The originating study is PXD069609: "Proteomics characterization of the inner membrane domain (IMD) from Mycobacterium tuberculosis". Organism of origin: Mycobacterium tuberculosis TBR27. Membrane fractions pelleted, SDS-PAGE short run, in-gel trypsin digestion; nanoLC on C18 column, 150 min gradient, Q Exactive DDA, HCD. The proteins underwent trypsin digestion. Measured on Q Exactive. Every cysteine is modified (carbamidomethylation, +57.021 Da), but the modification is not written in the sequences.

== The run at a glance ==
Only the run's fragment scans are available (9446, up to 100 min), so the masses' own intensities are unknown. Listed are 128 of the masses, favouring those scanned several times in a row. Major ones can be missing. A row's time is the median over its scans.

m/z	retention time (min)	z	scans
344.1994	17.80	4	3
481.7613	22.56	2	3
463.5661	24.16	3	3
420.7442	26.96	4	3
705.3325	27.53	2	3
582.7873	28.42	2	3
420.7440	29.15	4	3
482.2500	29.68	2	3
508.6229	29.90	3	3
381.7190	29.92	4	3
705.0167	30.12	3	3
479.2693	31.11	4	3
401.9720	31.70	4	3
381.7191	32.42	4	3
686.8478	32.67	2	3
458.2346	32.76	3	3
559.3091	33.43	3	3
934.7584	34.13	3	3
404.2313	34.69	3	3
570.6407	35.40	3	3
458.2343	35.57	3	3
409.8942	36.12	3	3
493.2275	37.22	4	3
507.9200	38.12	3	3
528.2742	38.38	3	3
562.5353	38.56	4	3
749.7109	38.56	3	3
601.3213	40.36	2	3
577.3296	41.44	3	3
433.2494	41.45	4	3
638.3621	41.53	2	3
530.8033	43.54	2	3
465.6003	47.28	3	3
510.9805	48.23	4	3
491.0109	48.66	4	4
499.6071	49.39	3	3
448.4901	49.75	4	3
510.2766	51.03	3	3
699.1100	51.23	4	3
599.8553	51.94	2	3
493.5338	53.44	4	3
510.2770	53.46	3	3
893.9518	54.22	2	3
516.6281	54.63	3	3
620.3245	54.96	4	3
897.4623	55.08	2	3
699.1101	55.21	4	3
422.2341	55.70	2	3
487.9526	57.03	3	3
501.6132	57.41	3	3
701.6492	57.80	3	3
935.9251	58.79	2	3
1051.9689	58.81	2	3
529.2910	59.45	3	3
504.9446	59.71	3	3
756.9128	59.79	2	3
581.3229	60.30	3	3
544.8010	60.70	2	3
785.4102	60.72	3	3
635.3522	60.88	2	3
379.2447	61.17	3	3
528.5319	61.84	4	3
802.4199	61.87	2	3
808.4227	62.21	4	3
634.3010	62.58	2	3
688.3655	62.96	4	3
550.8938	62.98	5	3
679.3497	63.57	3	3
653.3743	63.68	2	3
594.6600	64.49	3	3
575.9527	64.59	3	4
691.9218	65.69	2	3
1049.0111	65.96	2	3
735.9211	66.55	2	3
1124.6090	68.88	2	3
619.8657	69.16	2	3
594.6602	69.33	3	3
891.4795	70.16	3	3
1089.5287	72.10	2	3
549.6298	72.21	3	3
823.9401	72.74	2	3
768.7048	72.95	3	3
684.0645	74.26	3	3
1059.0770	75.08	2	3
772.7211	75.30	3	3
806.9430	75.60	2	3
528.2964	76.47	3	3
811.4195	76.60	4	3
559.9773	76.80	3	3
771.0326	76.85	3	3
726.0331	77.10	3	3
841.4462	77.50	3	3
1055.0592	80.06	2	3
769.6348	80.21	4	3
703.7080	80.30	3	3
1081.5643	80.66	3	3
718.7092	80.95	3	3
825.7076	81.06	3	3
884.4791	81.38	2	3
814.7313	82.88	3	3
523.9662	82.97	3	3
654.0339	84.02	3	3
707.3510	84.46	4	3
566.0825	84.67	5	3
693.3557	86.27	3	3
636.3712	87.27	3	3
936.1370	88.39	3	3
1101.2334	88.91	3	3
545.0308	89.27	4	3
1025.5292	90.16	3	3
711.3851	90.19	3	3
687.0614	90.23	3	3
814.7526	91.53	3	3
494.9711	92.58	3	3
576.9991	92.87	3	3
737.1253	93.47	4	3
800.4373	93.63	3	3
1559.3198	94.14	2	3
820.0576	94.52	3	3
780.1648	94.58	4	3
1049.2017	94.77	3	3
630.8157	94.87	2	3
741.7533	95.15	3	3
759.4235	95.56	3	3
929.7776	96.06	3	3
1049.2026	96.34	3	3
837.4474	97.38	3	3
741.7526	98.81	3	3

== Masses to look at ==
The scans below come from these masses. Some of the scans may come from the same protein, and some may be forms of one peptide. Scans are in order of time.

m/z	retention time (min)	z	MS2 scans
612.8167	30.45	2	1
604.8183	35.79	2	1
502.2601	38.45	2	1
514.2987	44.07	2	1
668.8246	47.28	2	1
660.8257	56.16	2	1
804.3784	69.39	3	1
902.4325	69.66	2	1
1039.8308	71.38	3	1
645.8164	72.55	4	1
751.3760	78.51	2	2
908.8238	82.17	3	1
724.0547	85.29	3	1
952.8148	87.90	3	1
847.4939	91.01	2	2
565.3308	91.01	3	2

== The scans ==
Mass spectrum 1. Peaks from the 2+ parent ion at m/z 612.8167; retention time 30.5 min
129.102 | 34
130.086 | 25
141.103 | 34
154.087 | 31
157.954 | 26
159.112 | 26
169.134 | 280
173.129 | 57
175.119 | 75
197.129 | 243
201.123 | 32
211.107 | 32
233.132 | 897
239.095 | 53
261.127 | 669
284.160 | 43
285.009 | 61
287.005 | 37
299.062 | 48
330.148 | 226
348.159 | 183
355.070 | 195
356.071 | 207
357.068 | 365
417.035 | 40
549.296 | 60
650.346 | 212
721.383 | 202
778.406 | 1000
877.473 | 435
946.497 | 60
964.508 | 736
Top candidate: M(ox)LSVGATTTATR
How sure: very strong, 99%
Also possible: none found
Protein: Decaprenylphosphoryl-beta-D-ribose oxidase (dprE1, P9WJF1)
Identified fragments: y8 = 778.406 | a2 = 233.132 | y10 = 964.508 | b2 = 261.127 | y9 = 877.473 | b2-CH4SO = 197.129 | b3-H2O = 330.148 | y6 = 650.346 | y7 = 721.383 | b3 = 348.159 | y1 = 175.119 | y5 = 549.296 | y10-H2O = 946.497 | internal-LS-CO = 173.129 | b3-CH4SO = 284.160 | internal-LS = 201.123

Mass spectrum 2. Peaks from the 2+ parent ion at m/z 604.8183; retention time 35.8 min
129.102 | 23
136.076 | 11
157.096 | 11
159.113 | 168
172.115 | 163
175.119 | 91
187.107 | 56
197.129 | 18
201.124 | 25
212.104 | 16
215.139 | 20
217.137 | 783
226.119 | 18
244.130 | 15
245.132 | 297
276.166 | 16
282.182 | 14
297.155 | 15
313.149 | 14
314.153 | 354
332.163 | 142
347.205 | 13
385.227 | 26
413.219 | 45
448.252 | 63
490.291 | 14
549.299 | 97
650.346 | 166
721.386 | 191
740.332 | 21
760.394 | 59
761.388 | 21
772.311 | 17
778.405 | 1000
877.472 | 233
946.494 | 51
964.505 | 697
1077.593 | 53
Relative to scan 1, the neutral mass is about 16.00 Da lighter. Recurring here: that scan's y1, y5, y6, y7, y8, y9 and y10. Moved by the same mass: scan 1's b2 to 245.132, b3 to 332.163.
Top candidate: MLSVGATTTATR
How sure: very strong, 99%
Also possible: none found
Protein: Decaprenylphosphoryl-beta-D-ribose oxidase (dprE1, P9WJF1)
Identified fragments: y8 = 778.405 | a2 = 217.137 | y10 = 964.505 | b3-H2O = 314.153 | b2 = 245.132 | y9 = 877.472 | y7 = 721.386 | internal-SV-CO = 159.113 | y6 = 650.346 | b3 = 332.163 | y5 = 549.299 | y1 = 175.119 | y4 = 448.252 | y8-H2O = 760.394 | internal-SV = 187.107 | y11 = 1077.593 | y10-H2O = 946.494 | b4-H2O = 413.219 | internal-LS = 201.124 | internal-VG-CO = 129.102 | b8 = 761.388 | internal-SVG-H2O = 226.119 | y2 = 276.166 | internal-SVG = 244.130 | y3 = 347.205 | internal-VG = 157.096

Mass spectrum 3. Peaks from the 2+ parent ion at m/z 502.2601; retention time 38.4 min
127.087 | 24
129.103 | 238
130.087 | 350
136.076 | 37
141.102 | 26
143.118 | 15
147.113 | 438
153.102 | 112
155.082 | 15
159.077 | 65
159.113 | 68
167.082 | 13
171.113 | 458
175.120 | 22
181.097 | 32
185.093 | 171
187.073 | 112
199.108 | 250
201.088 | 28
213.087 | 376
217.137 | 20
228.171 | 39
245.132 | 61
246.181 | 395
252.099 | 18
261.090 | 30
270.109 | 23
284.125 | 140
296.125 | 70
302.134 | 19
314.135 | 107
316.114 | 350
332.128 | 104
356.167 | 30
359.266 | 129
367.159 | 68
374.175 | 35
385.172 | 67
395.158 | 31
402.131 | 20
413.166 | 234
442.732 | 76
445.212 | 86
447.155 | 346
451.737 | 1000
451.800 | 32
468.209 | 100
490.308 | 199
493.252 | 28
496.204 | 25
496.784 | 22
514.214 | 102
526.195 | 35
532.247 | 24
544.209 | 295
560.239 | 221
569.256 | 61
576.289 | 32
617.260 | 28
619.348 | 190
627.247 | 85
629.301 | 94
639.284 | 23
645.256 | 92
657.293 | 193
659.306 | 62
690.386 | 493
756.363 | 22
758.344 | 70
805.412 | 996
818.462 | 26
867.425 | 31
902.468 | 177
Top candidate: TPDAEMIVK
How sure: very strong, 99%
Also possible: none found
Protein: Decaprenylphosphoryl-beta-D-ribose oxidase (dprE1, P9WJF1)
Identified fragments: y8++ = 451.737 | y7 = 805.412 | y6 = 690.386 | a2 = 171.113 | y1 = 147.113 | y2 = 246.181 | internal-PD = 213.087 | y1-NH3 = 130.087 | internal-DAE = 316.114 | internal-DAEM = 447.155 | internal-PDAEM = 544.209 | b2 = 199.108 | y1-H2O = 129.103 | internal-PDAE = 413.166 | y4 = 490.308 | internal-PDAEMI = 657.293 | y5 = 619.348 | y8 = 902.468 | internal-PD-CO = 185.093 | internal-PDA = 284.125 | y3 = 359.266 | internal-DA = 187.073 | b3 = 314.135 | internal-AEM = 332.128 | b5 = 514.214 | b6 = 645.256 | internal-AEMI = 445.212 | b6-H2O = 627.247 | y8-H2O++ = 442.732 | b7 = 758.344 | b3-H2O = 296.125 | b4-H2O = 367.159 | b4 = 385.172 | internal-DA-CO = 159.077 | internal-MI = 245.132 | y2-H2O = 228.171 | internal-EMI = 374.175 | b2-H2O = 181.097 | internal-EM = 261.090 | internal-EMI-H2O = 356.167 | internal-AE = 201.088 | parent-H2O++ = 493.252 | a6 = 617.260 | b5-H2O = 496.204 | internal-MI-CO = 217.137

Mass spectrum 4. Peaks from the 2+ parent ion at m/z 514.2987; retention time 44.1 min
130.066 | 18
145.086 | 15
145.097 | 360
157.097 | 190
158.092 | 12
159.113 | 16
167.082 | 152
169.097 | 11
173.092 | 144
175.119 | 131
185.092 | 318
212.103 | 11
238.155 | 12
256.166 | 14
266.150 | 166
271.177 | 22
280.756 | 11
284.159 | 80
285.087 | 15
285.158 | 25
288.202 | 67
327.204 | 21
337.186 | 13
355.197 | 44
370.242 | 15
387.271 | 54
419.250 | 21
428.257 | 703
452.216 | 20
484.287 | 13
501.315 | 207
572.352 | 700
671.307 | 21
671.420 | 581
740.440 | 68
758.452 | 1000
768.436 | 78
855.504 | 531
Top candidate: TAPSVANVLR
How sure: very strong, 99%
Also possible: none found
Protein: Decaprenylphosphoryl-beta-D-ribose oxidase (dprE1, P9WJF1)
Identified fragments: y7 = 758.452 | y8++ = 428.257 | y5 = 572.352 | y6 = 671.420 | y8 = 855.504 | a2 = 145.097 | internal-PS = 185.092 | y4 = 501.315 | internal-PS-CO = 157.097 | internal-PSV-H2O = 266.150 | internal-PS-H2O = 167.082 | b2 = 173.092 | y1 = 175.119 | internal-PSV = 284.159 | y7-H2O = 740.440 | y2 = 288.202 | y3 = 387.271 | internal-APSV = 355.197 | internal-VAN = 285.158 | y2-NH3 = 271.177 | y8-H2O++ = 419.250 | internal-NVL = 327.204 | y3-NH3 = 370.242 | y4-NH3 = 484.287 | y1-NH3 = 158.092 | internal-AP = 169.097

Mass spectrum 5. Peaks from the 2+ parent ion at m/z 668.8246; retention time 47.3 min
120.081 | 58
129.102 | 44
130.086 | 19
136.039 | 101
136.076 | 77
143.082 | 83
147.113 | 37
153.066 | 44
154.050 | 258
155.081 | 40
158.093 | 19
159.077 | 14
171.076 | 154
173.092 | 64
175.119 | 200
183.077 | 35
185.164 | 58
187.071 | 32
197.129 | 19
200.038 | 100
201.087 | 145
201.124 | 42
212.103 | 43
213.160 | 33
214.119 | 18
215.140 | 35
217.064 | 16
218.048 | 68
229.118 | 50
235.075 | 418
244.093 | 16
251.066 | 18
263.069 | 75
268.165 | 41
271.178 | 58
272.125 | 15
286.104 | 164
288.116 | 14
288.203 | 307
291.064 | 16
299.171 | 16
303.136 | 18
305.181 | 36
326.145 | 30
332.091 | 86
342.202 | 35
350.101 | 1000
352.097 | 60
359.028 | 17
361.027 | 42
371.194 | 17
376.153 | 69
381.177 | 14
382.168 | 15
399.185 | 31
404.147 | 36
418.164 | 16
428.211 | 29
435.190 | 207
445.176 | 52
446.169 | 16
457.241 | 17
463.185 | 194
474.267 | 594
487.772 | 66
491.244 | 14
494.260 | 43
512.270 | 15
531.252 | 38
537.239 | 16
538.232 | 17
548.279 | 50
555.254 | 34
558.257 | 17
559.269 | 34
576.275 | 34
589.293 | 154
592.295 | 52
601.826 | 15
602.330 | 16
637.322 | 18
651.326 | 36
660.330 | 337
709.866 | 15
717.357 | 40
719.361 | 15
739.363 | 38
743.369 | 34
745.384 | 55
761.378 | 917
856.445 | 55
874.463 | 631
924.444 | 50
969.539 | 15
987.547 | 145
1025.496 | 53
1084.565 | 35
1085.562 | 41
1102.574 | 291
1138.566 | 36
Top candidate: SM(ox)DLLTADGEIR
How sure: very strong, 99%
Also possible: none found
Protein: Decaprenylphosphoryl-beta-D-ribose oxidase (dprE1, P9WJF1)
Identified fragments: b3 = 350.101 | y7 = 761.378 | y8 = 874.463 | y4 = 474.267 | b2 = 235.075 | y6 = 660.330 | y2 = 288.203 | y10 = 1102.574 | a4 = 435.190 | y1 = 175.119 | b4 = 463.185 | b3-CH4SO = 286.104 | y5 = 589.293 | b2-CH4SO = 171.076 | y9 = 987.547 | b3-H2O = 332.091 | internal-M(ox)D = 263.069 | internal-M(ox)DL = 376.153 | internal-TA = 173.092 | y2-NH3 = 271.178 | y8-H2O = 856.445 | b4-H2O = 445.176 | a5 = 548.279 | internal-DL = 229.118 | internal-DL-CO = 201.124 | y10-H2O M+1 = 1085.562 | internal-TA-H2O = 155.081 | internal-LT = 215.140 | internal-DLL = 342.202 | y10-H2O = 1084.565 | b5 = 576.275 | y7-H2O = 743.369 | internal-AD = 187.071 | b4-CH4SO = 399.185 | y1-NH3 = 158.093 | internal-LT-H2O = 197.129 | y4-NH3 = 457.241 | b5-H2O = 558.257 | internal-ADG = 244.093 | b2-H2O = 217.064 | b5-CH4SO = 512.270 | y9-H2O = 969.539 | internal-AD-CO = 159.077 | internal-TAD = 288.116

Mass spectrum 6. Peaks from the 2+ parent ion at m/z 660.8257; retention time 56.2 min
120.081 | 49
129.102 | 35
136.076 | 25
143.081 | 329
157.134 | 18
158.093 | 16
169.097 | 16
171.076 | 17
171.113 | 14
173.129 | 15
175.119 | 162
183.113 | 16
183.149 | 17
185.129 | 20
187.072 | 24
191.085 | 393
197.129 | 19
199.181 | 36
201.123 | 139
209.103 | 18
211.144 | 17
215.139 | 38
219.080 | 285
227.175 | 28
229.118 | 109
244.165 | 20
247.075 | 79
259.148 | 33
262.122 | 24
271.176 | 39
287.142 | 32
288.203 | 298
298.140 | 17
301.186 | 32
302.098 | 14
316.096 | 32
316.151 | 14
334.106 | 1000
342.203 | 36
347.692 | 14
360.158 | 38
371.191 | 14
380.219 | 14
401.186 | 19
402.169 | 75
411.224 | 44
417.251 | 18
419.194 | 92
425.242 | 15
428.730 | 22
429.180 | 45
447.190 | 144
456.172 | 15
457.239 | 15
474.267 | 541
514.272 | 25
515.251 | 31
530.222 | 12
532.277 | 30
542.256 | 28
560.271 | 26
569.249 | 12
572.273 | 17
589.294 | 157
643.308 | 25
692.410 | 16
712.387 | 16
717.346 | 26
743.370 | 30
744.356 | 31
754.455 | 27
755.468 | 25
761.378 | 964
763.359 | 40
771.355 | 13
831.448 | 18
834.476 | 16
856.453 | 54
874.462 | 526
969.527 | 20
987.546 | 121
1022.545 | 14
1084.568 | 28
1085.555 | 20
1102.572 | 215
Relative to scan 5, this peptide measures about 16.00 Da lighter. Recurring here: that scan's y1, y2, y4, y5, y7, y8, y9 and y10. Shifted by that mass: scan 5's b2 to 219.080, b3 to 334.106, b4 to 447.190, b5 to 560.271.
Top candidate: SMDLLTADGEIR
How sure: very strong, 99%
Also possible: none found
Protein: Decaprenylphosphoryl-beta-D-ribose oxidase (dprE1, P9WJF1)
Identified fragments: b3 = 334.106 | y7 = 761.378 | y4 = 474.267 | y8 = 874.462 | a2 = 191.085 | y2 = 288.203 | b2 = 219.080 | y10 = 1102.572 | y1 = 175.119 | y5 = 589.294 | b4 = 447.190 | internal-DL-CO = 201.123 | y9 = 987.546 | internal-DL = 229.118 | a4 = 419.194 | internal-MD = 247.075 | y8-H2O = 856.453 | b4-H2O = 429.180 | y2-NH3 = 271.176 | internal-LT = 215.139 | internal-MDL = 360.158 | internal-DLL = 342.203 | internal-LL-CO = 199.181 | b3-H2O = 316.096 | y7-NH3 = 744.356 | y7-H2O = 743.370 | a5 = 532.277 | internal-LL = 227.175 | y10-H2O = 1084.568 | b5 = 560.271 | b6-H2O = 643.308 | internal-AD = 187.072 | y8-H2O++ = 428.730 | y9-H2O = 969.527 | y10-NH3 = 1085.555 | internal-LT-H2O = 197.129 | y1-NH3 = 158.093 | y4-NH3 = 457.239 | internal-DGE = 302.098

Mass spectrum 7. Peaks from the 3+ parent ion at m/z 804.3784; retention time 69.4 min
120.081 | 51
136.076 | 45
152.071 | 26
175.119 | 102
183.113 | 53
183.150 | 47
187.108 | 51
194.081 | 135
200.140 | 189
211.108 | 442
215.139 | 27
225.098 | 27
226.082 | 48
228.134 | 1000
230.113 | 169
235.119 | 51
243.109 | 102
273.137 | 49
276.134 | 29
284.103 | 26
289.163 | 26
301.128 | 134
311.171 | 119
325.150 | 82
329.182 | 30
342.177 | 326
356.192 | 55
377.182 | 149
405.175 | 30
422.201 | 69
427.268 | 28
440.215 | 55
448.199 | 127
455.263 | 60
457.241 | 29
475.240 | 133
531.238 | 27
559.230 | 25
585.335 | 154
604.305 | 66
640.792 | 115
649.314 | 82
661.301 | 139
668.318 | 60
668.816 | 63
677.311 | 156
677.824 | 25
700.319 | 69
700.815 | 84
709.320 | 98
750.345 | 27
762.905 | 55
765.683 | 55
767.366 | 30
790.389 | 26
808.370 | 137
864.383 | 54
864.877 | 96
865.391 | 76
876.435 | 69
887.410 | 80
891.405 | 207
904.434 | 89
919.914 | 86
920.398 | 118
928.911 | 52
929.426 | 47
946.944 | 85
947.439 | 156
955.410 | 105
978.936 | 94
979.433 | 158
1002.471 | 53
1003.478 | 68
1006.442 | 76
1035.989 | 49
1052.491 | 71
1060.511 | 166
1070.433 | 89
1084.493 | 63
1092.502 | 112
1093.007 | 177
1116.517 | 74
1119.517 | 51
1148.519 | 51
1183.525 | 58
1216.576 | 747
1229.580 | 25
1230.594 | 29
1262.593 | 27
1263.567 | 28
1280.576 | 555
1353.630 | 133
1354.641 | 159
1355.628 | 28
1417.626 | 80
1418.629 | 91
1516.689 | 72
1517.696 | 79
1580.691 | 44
Top candidate: VQNLTQFYHPLDM(ox)FGEWNR
How sure: very strong, 99%
Also possible: none found
Protein: Decaprenylphosphoryl-beta-D-ribose oxidase (dprE1, P9WJF1)
Identified fragments: b2 = 228.134 | y10-CH4SO = 1216.576 | y10 = 1280.576 | b2-NH3 = 211.108 | b3 = 342.177 | y7-CH4SO = 891.405 | a2 = 200.140 | y17++ M+1 = 1093.007 | internal-TQ = 230.113 | y17-CH4SO++ = 1060.511 | y11-CH4SO M+1 = 1354.641 | y15++ M+1 = 979.433 | y11-CH4SO++ = 677.311 | y15-CH4SO++ M+1 = 947.439 | internal-TQF = 377.182 | y5 = 661.301 | y6 = 808.370 | internal-YH = 301.128 | y3 = 475.240 | y11-CH4SO = 1353.630 | internal-FYH = 448.199 | internal-NLT-H2O = 311.171 | y10++ = 640.792 | y17++ = 1092.502 | y7 = 955.410 | y1 = 175.119 | internal-QN = 243.109 | y11++ = 709.320 | y13++ M+1 = 864.877 | y15++ = 978.936 | y11 M+1 = 1418.629 | b15++ = 904.434 | y8 = 1070.433 | y14-NH3++ = 919.914 | y15-CH4SO++ = 946.944 | y11-NH3++ = 700.815 | b3-NH3 = 325.150 | y11 = 1417.626 | y12-CH4SO M+1 = 1517.696 | y8-CH4SO = 1006.442 | y13++ M+2 = 865.391 | y12-CH4SO = 1516.689 | y11-H2O++ = 700.319 | b4 = 455.263 | y9 = 1183.525 | internal-QNL = 356.192 | y13++ = 864.383 | internal-HP = 235.119 | imm F = 120.081 | y9-CH4SO = 1119.517 | internal-YH-CO = 273.137 | imm Y = 136.076 | y12 = 1580.691 | internal-NLT = 329.182 | internal-QF = 276.134 | internal-QNLT = 457.241 | y10-NH3 = 1263.567 | y11-CH4SO M+2 = 1355.628 | a4 = 427.268 | internal-LT = 215.139 | y2 = 289.163 | y11-CH4SO++ M+1 = 677.824

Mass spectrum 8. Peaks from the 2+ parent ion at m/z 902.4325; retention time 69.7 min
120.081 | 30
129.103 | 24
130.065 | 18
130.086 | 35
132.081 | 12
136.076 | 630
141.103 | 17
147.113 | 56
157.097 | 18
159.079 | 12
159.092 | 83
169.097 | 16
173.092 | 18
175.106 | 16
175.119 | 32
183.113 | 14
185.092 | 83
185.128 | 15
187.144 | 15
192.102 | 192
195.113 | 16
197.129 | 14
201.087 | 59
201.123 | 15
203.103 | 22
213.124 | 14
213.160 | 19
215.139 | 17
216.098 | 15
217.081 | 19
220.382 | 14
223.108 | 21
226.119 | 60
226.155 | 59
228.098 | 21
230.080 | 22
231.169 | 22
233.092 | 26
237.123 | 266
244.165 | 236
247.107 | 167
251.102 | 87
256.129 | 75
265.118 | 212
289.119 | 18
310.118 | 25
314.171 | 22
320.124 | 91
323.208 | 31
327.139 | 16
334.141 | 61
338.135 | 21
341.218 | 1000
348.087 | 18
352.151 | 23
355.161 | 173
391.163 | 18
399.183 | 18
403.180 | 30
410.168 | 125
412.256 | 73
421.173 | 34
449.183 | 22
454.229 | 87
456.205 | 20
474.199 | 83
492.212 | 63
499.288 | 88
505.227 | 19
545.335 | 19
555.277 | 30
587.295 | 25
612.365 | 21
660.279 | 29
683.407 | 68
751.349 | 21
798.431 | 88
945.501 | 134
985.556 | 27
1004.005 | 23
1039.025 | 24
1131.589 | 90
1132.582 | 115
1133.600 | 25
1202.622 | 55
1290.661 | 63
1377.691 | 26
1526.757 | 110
Top candidate: YTYSSAWFDAISAPPK
How sure: very strong, 99%
Also possible: none found
Protein: Decaprenylphosphoryl-beta-D-ribose oxidase (dprE1, P9WJF1)
Identified fragments: y3 = 341.218 | imm Y = 136.076 | a2 = 237.123 | y2 = 244.165 | b2 = 265.118 | b2-H2O = 247.107 | y9 = 945.501 | b3-H2O = 410.168 | y10 M+1 = 1132.582 | internal-YSS-H2O = 320.124 | y10 = 1131.589 | y8 = 798.431 | y5 = 499.288 | internal-YS = 251.102 | imm W = 159.092 | internal-SAP = 256.129 | y4 = 412.256 | y7 = 683.407 | internal-FDA = 334.141 | y2-H2O = 226.155 | y1 = 147.113 | y11 = 1202.622 | y1-NH3 = 130.086 | y3-H2O = 323.208 | imm F = 120.081 | internal-YS-H2O = 233.092 | y10 M+2 = 1133.600 | y1-H2O = 129.103 | internal-TYS = 352.151 | internal-WFD = 449.183 | internal-YSS = 338.135 | y6 = 612.365 | internal-YS-CO = 223.108 | internal-AP-CO = 141.103 | internal-AP = 169.097 | internal-PP = 195.113 | internal-IS = 201.123 | internal-AI = 185.128 | internal-IS-H2O = 183.113 | internal-SA = 159.079

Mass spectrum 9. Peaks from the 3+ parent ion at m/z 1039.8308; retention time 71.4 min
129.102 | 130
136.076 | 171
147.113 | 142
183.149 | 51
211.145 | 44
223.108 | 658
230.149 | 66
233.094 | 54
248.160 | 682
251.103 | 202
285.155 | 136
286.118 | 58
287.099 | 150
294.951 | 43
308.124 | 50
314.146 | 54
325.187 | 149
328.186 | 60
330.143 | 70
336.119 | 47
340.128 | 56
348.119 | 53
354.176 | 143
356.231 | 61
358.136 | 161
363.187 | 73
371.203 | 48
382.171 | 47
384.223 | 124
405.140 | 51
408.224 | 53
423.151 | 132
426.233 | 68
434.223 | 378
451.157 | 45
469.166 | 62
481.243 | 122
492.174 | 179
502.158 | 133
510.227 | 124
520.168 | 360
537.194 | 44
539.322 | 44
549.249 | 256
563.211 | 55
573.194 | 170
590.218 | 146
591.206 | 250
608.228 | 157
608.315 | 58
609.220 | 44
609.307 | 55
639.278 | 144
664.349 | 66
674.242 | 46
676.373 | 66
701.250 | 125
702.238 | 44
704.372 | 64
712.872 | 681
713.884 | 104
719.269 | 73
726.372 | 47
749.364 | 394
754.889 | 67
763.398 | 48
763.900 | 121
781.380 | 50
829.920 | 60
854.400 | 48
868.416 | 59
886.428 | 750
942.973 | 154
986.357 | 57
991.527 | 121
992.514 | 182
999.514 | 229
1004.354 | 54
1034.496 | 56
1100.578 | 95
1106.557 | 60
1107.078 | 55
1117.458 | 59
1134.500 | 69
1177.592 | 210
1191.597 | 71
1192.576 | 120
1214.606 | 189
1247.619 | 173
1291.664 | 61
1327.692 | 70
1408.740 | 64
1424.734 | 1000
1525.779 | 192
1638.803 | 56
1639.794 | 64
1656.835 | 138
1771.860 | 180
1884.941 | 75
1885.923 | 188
Top candidate: SYGDNAQNGGGLVIDMTPLNTIHSIDADTK
How sure: very strong, 99%
Also possible: none found
Protein: Decaprenylphosphoryl-beta-D-ribose oxidase (dprE1, P9WJF1)
Identified fragments: y13 = 1424.734 | y8 = 886.428 | y2 = 248.160 | y13++ = 712.872 | a2 = 223.108 | y7 = 749.364 | y4 = 434.223 | b5-NH3 = 520.168 | y5 = 549.249 | b6-NH3 = 591.206 | y9 = 999.514 | b2 = 251.103 | y14 = 1525.779 | y11 = 1214.606 | y18++ = 992.514 | y16 = 1771.860 | imm Y = 136.076 | internal-GDNA = 358.136 | b6 = 608.228 | y17++ = 942.973 | internal-GDN = 287.099 | internal-PLN = 325.187 | b6-H2O = 590.218 | y1 = 147.113 | y15 = 1656.835 | internal-GGGL = 285.155 | b4 = 423.151 | y1-H2O = 129.102 | y10 = 1100.578 | y17 = 1884.941 | y3 = 363.187 | b7-NH3 = 719.269 | y23++ = 1191.597 | y12 = 1327.692 | b12 = 1134.500 | internal-TPLN = 426.233 | y14-NH3++ = 754.889 | y2-H2O = 230.149 | internal-PLNTIH = 676.373 | y12++ = 664.349 | y15-NH3 = 1639.794 | y13-NH3++ = 704.372 | internal-VID = 328.186 | y8-H2O = 868.416 | b12-NH3 = 1117.458 | internal-NGGG = 286.118 | y15-H2O = 1638.803 | b2-H2O = 233.094 | internal-NAQ = 314.146 | b11-NH3 = 1004.354 | internal-DMT = 348.119 | b4-H2O = 405.140 | internal-PL-CO = 183.149 | b3 = 308.124 | y14++ = 763.398 | internal-YGD = 336.119 | internal-PL = 211.145 | b5 = 537.194 | internal-PLNTI = 539.322

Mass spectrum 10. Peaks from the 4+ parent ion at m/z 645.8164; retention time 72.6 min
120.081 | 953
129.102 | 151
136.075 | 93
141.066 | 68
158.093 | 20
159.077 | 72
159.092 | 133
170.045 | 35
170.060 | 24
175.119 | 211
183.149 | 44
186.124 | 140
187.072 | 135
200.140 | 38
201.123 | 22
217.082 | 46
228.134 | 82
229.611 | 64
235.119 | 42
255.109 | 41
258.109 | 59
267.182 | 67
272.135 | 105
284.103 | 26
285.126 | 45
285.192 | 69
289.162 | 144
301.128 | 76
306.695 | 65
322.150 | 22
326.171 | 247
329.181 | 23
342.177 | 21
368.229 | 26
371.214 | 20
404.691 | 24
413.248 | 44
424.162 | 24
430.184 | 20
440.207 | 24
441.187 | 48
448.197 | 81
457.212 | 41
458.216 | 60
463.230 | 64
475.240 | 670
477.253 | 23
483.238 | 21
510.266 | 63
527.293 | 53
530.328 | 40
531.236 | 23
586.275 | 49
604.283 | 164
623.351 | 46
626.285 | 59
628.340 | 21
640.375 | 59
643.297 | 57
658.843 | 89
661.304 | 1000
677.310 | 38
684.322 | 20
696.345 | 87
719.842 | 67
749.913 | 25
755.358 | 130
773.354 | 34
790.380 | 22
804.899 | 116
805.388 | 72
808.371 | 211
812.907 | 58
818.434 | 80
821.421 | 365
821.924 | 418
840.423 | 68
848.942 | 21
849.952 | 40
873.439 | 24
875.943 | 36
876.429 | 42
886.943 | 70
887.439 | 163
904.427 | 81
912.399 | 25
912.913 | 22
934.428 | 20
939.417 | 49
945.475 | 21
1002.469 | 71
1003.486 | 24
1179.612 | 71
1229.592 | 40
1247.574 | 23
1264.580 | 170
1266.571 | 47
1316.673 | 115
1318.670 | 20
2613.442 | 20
Compared with scan 7, this peptide measures about 169.12 Da heavier. Recurring here: scan 7's y1, y2, y3, y5 and y6.
Top candidate: GKVQNLTQFYHPLDMFGEWNR
How sure: very strong, 99%
Also possible: none found
Protein: Decaprenylphosphoryl-beta-D-ribose oxidase (dprE1, P9WJF1)
Identified fragments: y5 = 661.304 | imm F = 120.081 | y3 = 475.240 | b14++ M+1 = 821.924 | b14++ = 821.421 | internal-PLD = 326.171 | y6 = 808.371 | y1 = 175.119 | y10 = 1264.580 | y4 = 604.283 | y2 = 289.162 | b2 = 186.124 | internal-GE = 187.072 | imm W = 159.092 | b11 = 1316.673 | y2-NH3 = 272.135 | imm Y = 136.075 | b11++ = 658.843 | internal-VQ = 228.134 | internal-FYH = 448.197 | internal-YH = 301.128 | internal-GE-CO = 159.077 | b10 = 1179.612 | b15++ = 886.943 | b3 = 285.192 | b3-H2O = 267.182 | y3-NH3++ = 229.611 | internal-HPLD = 463.230 | b5-NH3 = 510.266 | y3-NH3 = 458.216 | b6 = 640.375 | b14-NH3++ = 812.907 | y5-H2O = 643.297 | b5 = 527.293 | y7 = 939.417 | y4-H2O = 586.275 | b6-NH3 = 623.351 | b4 = 413.248 | internal-HP = 235.119 | internal-PLDM = 457.212 | internal-VQ-CO = 200.140 | y6++ = 404.691 | internal-NLT = 329.181 | y5-H2O++ = 322.150 | internal-VQN = 342.177 | y1-NH3 = 158.093 | b7++ = 371.214

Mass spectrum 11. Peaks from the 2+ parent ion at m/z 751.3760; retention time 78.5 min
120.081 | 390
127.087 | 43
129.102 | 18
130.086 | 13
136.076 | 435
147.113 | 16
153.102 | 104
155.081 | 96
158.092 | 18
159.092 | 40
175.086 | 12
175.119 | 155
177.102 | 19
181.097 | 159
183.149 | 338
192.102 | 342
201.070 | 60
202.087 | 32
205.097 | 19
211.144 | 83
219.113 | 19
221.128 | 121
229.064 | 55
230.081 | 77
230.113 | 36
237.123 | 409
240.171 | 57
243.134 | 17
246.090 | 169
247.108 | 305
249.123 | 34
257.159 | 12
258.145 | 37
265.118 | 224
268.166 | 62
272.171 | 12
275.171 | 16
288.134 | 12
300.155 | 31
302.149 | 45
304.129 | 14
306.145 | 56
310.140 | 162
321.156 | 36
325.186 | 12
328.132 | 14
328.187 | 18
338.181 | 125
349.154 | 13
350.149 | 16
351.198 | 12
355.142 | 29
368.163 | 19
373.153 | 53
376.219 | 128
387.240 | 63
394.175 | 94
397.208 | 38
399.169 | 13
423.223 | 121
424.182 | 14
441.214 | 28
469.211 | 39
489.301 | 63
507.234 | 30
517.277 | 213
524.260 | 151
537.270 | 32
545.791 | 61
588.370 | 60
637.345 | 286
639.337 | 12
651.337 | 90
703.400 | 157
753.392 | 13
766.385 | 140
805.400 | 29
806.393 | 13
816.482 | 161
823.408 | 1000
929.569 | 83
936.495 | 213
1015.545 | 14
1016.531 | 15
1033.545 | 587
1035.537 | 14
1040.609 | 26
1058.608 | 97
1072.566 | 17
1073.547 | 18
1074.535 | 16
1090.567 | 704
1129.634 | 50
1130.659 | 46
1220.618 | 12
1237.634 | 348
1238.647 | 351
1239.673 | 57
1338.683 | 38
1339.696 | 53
Top candidate: YTFGPIGELWYR
How sure: very strong, 99%
Also possible: none found
Protein: Decaprenylphosphoryl-beta-D-ribose oxidase (dprE1, P9WJF1)
Identified fragments: y6 = 823.408 | y9 = 1090.567 | y8 = 1033.545 | imm Y = 136.076 | a2 = 237.123 | imm F = 120.081 | y10 M+1 = 1238.647 | y10 = 1237.634 | internal-PI-CO = 183.149 | b2-H2O = 247.108 | y4 = 637.345 | b2 = 265.118 | y8++ = 517.277 | y7 = 936.495 | y1 = 175.119 | y3 = 524.260 | y5 = 766.385 | y2 = 338.181 | internal-TF-CO = 221.128 | internal-GP = 155.081 | b3-H2O = 394.175 | internal-PI = 211.144 | internal-GPI = 268.166 | y9++ = 545.791 | internal-TFG = 306.145 | y11 M+1 = 1339.696 | internal-FGP = 302.149 | internal-GP-CO = 127.087 | imm W = 159.092 | b4 = 469.211 | internal-PIGE = 397.208 | y11 = 1338.683 | y2-NH3 = 321.156 | internal-TF = 249.123 | y9-NH3++ = 537.270 | internal-IGE = 300.155 | y3-NH3 = 507.234 | y6-H2O = 805.400 | a4 = 441.214 | internal-FG-CO = 177.102 | internal-FG = 205.097 | y1-NH3 = 158.092 | y9-NH3 = 1073.547 | internal-EL = 243.134 | y9-H2O = 1072.566 | internal-WY = 350.149 | y9-NH3 M+1 = 1074.535 | y6-H2O M+1 = 806.393 | y10-NH3 = 1220.618 | internal-GPIG = 325.186 | internal-TFG-H2O = 288.134

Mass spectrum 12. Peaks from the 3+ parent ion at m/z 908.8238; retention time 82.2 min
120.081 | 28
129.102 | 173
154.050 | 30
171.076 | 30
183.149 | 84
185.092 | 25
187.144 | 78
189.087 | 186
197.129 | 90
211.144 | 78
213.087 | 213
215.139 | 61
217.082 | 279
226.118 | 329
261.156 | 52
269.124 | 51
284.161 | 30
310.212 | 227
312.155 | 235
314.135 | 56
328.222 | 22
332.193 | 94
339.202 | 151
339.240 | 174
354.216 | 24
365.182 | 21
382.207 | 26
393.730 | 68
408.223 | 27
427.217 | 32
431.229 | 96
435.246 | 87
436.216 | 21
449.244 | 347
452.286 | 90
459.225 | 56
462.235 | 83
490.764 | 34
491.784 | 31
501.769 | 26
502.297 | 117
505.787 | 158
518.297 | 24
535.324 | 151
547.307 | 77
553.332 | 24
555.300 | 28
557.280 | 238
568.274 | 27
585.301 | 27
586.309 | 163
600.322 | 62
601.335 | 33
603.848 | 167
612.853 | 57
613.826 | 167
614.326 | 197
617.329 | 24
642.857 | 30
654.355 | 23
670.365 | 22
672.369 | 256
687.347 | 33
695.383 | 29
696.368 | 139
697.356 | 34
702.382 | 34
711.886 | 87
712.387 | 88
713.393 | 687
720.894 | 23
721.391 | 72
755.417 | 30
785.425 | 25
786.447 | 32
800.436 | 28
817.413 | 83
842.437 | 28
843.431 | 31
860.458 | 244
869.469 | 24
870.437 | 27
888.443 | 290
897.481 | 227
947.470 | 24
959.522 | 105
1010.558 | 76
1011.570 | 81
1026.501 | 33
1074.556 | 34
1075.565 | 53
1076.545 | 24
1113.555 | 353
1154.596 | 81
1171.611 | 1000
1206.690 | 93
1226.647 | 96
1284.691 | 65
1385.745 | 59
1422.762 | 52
Top candidate: SEPLKFDAPQLLTLPDVFPNGLANK
How sure: very strong, 99%
Also possible: none found
Protein: Decaprenylphosphoryl-beta-D-ribose oxidase (dprE1, P9WJF1)
Identified fragments: y11 = 1171.611 | y7 = 713.393 | b10 = 1113.555 | internal-PQ = 226.118 | b8 = 888.443 | b2 = 217.082 | internal-PLKFDA = 672.369 | y8 = 860.458 | b10++ = 557.280 | internal-PDV = 312.155 | internal-LLT-H2O = 310.212 | internal-PD = 213.087 | b11++ M+1 = 614.326 | a2 = 189.087 | internal-PLK = 339.240 | y1-H2O = 129.102 | b11++ = 613.826 | y11++ = 586.309 | internal-PQL = 339.202 | y7-NH3 = 696.368 | y5 = 502.297 | y9 = 959.522 | b11 = 1226.647 | y3 = 332.193 | internal-PQLL = 452.286 | internal-LT-H2O = 197.129 | b13-NH3++ = 712.387 | b13-H2O++ = 711.886 | internal-PL-CO = 183.149 | internal-KFDA = 462.235 | b7 = 817.413 | y11-NH3 = 1154.596 | internal-LT-CO = 187.144 | internal-PL = 211.144 | y12 = 1284.691 | internal-LT = 215.139 | y13 = 1385.745 | internal-PDVF = 459.225 | b3 = 314.135 | b13-H2O = 1422.762 | y2 = 261.156 | internal-PNG = 269.124 | y10 = 1074.556 | b6 = 702.382 | internal-PLKFD = 601.335 | b4 = 427.217 | y8-NH3 = 843.431 | y12++ = 642.857 | imm F = 120.081 | b8-H2O = 870.437 | internal-PNGL = 382.207 | internal-PD-CO = 185.092 | internal-PQLLT = 553.332 | b13++ = 720.894 | b12++ = 670.365 | internal-LLT = 328.222 | b8-NH3++ = 436.216

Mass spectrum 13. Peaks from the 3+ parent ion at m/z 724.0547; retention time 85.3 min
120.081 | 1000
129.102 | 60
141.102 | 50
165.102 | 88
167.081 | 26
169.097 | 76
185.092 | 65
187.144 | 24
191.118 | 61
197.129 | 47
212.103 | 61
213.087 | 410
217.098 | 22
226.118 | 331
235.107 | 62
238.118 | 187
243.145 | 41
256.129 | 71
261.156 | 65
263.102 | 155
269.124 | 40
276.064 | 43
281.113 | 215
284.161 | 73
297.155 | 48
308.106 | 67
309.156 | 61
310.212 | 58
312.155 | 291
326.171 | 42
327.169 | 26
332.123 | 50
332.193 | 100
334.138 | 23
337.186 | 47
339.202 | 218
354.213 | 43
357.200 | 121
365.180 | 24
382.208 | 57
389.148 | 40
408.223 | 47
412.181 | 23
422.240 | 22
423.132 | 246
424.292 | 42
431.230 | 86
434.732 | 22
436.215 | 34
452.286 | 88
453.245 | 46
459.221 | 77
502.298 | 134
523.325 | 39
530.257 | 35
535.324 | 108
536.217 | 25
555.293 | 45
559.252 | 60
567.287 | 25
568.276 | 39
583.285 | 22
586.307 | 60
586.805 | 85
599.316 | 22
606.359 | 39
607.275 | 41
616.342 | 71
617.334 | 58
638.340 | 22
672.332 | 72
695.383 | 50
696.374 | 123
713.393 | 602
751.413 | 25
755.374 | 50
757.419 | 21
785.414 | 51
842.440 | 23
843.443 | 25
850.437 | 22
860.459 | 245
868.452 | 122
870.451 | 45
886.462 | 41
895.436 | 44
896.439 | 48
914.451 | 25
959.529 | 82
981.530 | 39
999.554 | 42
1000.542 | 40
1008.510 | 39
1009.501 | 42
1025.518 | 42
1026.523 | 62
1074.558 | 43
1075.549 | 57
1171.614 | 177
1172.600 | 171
Relative to scan 12, the neutral mass is about 554.31 Da lighter. The peaks in common include scan 12's y3, y5, y7, y8, y9, y10, y11 and y11++. Shifted by that mass: scan 12's b7 to 263.102 (b2 here), b8 to 334.138 (b3 here), b10 to 559.252 (b5 here), b11 to 672.332 (b6 here).
Top candidate: FDAPQLLTLPDVFPNGLANK
How sure: very strong, 99%
Also possible: none found
Protein: Decaprenylphosphoryl-beta-D-ribose oxidase (dprE1, P9WJF1)
Identified fragments: imm F = 120.081 | y7 = 713.393 | internal-PD = 213.087 | internal-PQ = 226.118 | internal-PDV = 312.155 | y8 = 860.459 | internal-PQL = 339.202 | y11 = 1171.614 | y11 M+1 = 1172.600 | b2 = 263.102 | y5 = 502.298 | y7-NH3 = 696.374 | b8-H2O = 868.452 | y7++ = 357.200 | y3 = 332.193 | internal-PQLL = 452.286 | y11++ M+1 = 586.805 | y9 = 959.529 | internal-PDVF = 459.221 | internal-AP = 169.097 | b6 = 672.332 | y6 = 616.342 | internal-PD-CO = 185.092 | y2 = 261.156 | a2 = 235.107 | internal-PN = 212.103 | b5 = 559.252 | y1-H2O = 129.102 | y11++ = 586.307 | y10 M+1 = 1075.549 | internal-PNGL = 382.208 | b7 = 785.414 | internal-AP-CO = 141.102 | internal-APQ = 297.155 | internal-PNGLA = 453.245 | y10 = 1074.558 | b9 = 999.554 | internal-LPD = 326.171 | b8 = 886.462 | y2-H2O = 243.145 | b9 M+1 = 1000.542 | internal-PNG = 269.124 | b9-H2O = 981.530 | internal-PNGLAN = 567.287 | y8-NH3 = 843.443 | b3 = 334.138 | internal-DAPQ = 412.181 | y6-NH3 = 599.316 | a7 = 757.419

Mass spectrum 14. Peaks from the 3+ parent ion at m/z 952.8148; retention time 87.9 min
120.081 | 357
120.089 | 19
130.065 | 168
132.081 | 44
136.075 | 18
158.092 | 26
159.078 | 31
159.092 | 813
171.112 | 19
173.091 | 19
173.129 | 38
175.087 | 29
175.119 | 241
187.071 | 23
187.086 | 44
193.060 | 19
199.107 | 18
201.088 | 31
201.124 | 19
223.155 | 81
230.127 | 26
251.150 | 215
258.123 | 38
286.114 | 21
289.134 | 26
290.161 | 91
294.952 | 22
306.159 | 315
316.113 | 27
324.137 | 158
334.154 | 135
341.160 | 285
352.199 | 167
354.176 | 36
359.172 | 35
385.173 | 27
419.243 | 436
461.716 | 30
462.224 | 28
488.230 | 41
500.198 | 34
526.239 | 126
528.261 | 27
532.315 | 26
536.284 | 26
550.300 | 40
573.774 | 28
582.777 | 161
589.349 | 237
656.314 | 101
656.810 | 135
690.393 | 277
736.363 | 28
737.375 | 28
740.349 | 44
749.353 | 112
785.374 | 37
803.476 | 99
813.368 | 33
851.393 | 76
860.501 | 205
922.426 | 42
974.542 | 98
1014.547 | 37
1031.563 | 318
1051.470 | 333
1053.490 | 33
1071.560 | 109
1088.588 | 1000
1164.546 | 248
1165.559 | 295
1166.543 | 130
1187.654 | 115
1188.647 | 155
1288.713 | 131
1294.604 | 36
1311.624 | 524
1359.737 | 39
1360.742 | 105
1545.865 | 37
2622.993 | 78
Top candidate: HLTPTGEDAELFWATVGGNGLTGIIMR
How sure: very strong, 99%
Also possible: none found
Protein: Decaprenylphosphoryl-beta-D-ribose oxidase (dprE1, P9WJF1)
Identified fragments: y11 = 1088.588 | imm W = 159.092 | b12 = 1311.624 | y3 = 419.243 | imm F = 120.081 | b10 = 1051.470 | y10 = 1031.563 | y2 = 306.159 | b11 M+1 = 1165.559 | internal-WAT-H2O = 341.160 | y6 = 690.393 | b11 = 1164.546 | y1 = 175.119 | y5 = 589.349 | b2 = 251.150 | y8 = 860.501 | b3 = 352.199 | b11++ = 582.777 | y12 M+1 = 1188.647 | b12++ M+1 = 656.810 | internal-FW = 334.154 | y13 = 1288.713 | b11 M+2 = 1166.543 | b10++ = 526.239 | y12 = 1187.654 | b13++ = 749.353 | y11-NH3 = 1071.560 | b12++ = 656.314 | y7 = 803.476 | y9 = 974.542 | a2 = 223.155 | b8 = 851.393 | b13-H2O++ = 740.349 | b9 = 922.426 | b5 = 550.300 | y14 = 1359.737 | internal-TV-CO = 173.129 | internal-WA = 258.123 | y10-NH3 = 1014.547 | internal-WAT = 359.172 | internal-PTGED = 500.198 | internal-TG = 159.078 | internal-AE = 201.088 | b9++ = 461.716 | b9++ M+1 = 462.224 | b11-H2O++ = 573.774 | b7 = 736.363 | internal-EDA = 316.113 | internal-PTGE = 385.173 | y2-NH3 = 289.134 | internal-WA-CO = 230.127 | y1-NH3 = 158.092 | y11-NH3++ = 536.284 | internal-GE = 187.071 | internal-GGNG = 286.114 | internal-GL = 171.112 | internal-AT = 173.091 | internal-TV = 201.124 | internal-TP = 199.107

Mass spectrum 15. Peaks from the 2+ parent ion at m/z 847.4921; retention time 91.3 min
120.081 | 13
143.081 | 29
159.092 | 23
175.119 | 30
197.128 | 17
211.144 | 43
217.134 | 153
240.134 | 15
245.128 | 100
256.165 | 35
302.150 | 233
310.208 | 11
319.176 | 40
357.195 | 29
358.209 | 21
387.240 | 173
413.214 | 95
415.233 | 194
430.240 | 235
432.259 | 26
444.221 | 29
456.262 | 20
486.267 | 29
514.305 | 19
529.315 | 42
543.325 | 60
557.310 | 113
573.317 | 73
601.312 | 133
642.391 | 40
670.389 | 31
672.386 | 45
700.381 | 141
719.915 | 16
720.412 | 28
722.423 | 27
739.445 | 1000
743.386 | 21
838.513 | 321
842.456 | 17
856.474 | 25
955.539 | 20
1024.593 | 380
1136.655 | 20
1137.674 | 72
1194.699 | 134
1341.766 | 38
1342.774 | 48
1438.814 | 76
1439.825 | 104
Top candidate: AALPFGLWVPVLPGTR
How sure: very strong, 99%
Also possible: none found
Protein: Decaprenylphosphoryl-beta-D-ribose oxidase (dprE1, P9WJF1)
Identified fragments: y7 = 739.445 | y9 = 1024.593 | y8 = 838.513 | y4 = 430.240 | internal-PFG = 302.150 | internal-LPFG = 415.233 | internal-PF-CO = 217.134 | internal-PFGLWV = 700.381 | y11 = 1194.699 | internal-PFGLW = 601.312 | b6 = 557.310 | y13 M+1 = 1439.825 | internal-PF = 245.128 | y4-NH3 = 413.214 | y13 = 1438.814 | y10 = 1137.674 | y5 = 543.325 | y12 M+1 = 1342.774 | internal-LP = 211.144 | a6 = 529.315 | y6 = 642.391 | y12 = 1341.766 | b3 = 256.165 | b7 = 670.389 | y1 = 175.119 | internal-GLW = 357.195 | b2 = 143.081 | y7-NH3 = 722.423 | b8 = 856.474 | imm W = 159.092 | internal-LPF = 358.209 | internal-GLWV = 456.262 | b9 = 955.539 | internal-VP = 197.128 | y13++ = 719.915 | imm F = 120.081 | internal-PVL = 310.208

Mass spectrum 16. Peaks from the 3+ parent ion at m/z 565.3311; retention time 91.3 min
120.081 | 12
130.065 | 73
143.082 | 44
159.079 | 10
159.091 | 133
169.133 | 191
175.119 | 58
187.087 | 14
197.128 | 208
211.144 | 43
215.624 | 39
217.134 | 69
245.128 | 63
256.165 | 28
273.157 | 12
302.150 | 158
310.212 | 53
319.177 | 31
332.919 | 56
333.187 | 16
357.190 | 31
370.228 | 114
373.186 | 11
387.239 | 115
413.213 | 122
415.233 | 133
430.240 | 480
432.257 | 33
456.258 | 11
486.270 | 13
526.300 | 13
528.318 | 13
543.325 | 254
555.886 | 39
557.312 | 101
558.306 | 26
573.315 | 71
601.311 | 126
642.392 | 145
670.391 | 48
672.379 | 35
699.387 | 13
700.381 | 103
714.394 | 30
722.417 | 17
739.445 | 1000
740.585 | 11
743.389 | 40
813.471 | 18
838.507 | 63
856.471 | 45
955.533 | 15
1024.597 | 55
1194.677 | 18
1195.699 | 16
Same neutral mass as scan 15, at another charge and at about the same time. Shared peaks include that scan's b9, y1, y4, y5, y6, y7, y8 and y9.
Top candidate: AALPFGLWVPVLPGTR
How sure: very strong, 99%
Also possible: none found
Protein: Decaprenylphosphoryl-beta-D-ribose oxidase (dprE1, P9WJF1)
Identified fragments: y7 = 739.445 | y4 = 430.240 | y5 = 543.325 | internal-VP = 197.128 | internal-VP-CO = 169.133 | internal-PFG = 302.150 | y6 = 642.392 | internal-LPFG = 415.233 | imm W = 159.091 | internal-PFGLW = 601.311 | y4-NH3 = 413.213 | y7++ = 370.228 | internal-PFGLWV = 700.381 | b6 = 557.312 | internal-PF-CO = 217.134 | internal-PF = 245.128 | y8 = 838.507 | y1 = 175.119 | y9 = 1024.597 | internal-PVL = 310.212 | b7 = 670.391 | b8 = 856.471 | b2 = 143.082 | internal-LP = 211.144 | y4++ = 215.624 | internal-GLW = 357.190 | b3 = 256.165 | b6 M+1 = 558.306 | y7-NH3 = 722.417 | y3 = 333.187 | b9 = 955.533 | y5-NH3 = 526.300 | imm F = 120.081 | internal-GLWV = 456.258 | internal-GT = 159.079

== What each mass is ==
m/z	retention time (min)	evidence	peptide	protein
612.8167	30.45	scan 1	M(ox)LSVGATTTATR	dprE1
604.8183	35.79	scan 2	MLSVGATTTATR	dprE1
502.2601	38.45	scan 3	TPDAEMIVK	dprE1
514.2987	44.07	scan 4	TAPSVANVLR	dprE1
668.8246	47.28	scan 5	SM(ox)DLLTADGEIR	dprE1
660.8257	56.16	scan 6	SMDLLTADGEIR	dprE1
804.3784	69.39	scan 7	VQNLTQFYHPLDM(ox)FGEWNR	dprE1
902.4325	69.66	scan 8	YTYSSAWFDAISAPPK	dprE1
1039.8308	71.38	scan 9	SYGDNAQNGGGLVIDMTPLNTIHSIDADTK	dprE1
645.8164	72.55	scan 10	GKVQNLTQFYHPLDMFGEWNR	dprE1
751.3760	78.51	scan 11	YTFGPIGELWYR	dprE1
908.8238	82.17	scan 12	SEPLKFDAPQLLTLPDVFPNGLANK	dprE1
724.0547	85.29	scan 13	FDAPQLLTLPDVFPNGLANK	dprE1
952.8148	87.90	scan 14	HLTPTGEDAELFWATVGGNGLTGIIMR	dprE1
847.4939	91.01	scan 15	AALPFGLWVPVLPGTR	dprE1
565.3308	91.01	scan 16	AALPFGLWVPVLPGTR	dprE1

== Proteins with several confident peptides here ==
- Scans 1, 2, 3, 4, 5, 6, 7, 8, 9, 10, 11, 12, 13, 14, 15 and 16: 13 peptides of Decaprenylphosphoryl-beta-D-ribose oxidase (dprE1, P9WJF1). These scans cover residues 1-12, 19-37, 59-88, 104-119, 148-186, 224-239, 262-298 and 305-325 of its 461 residues.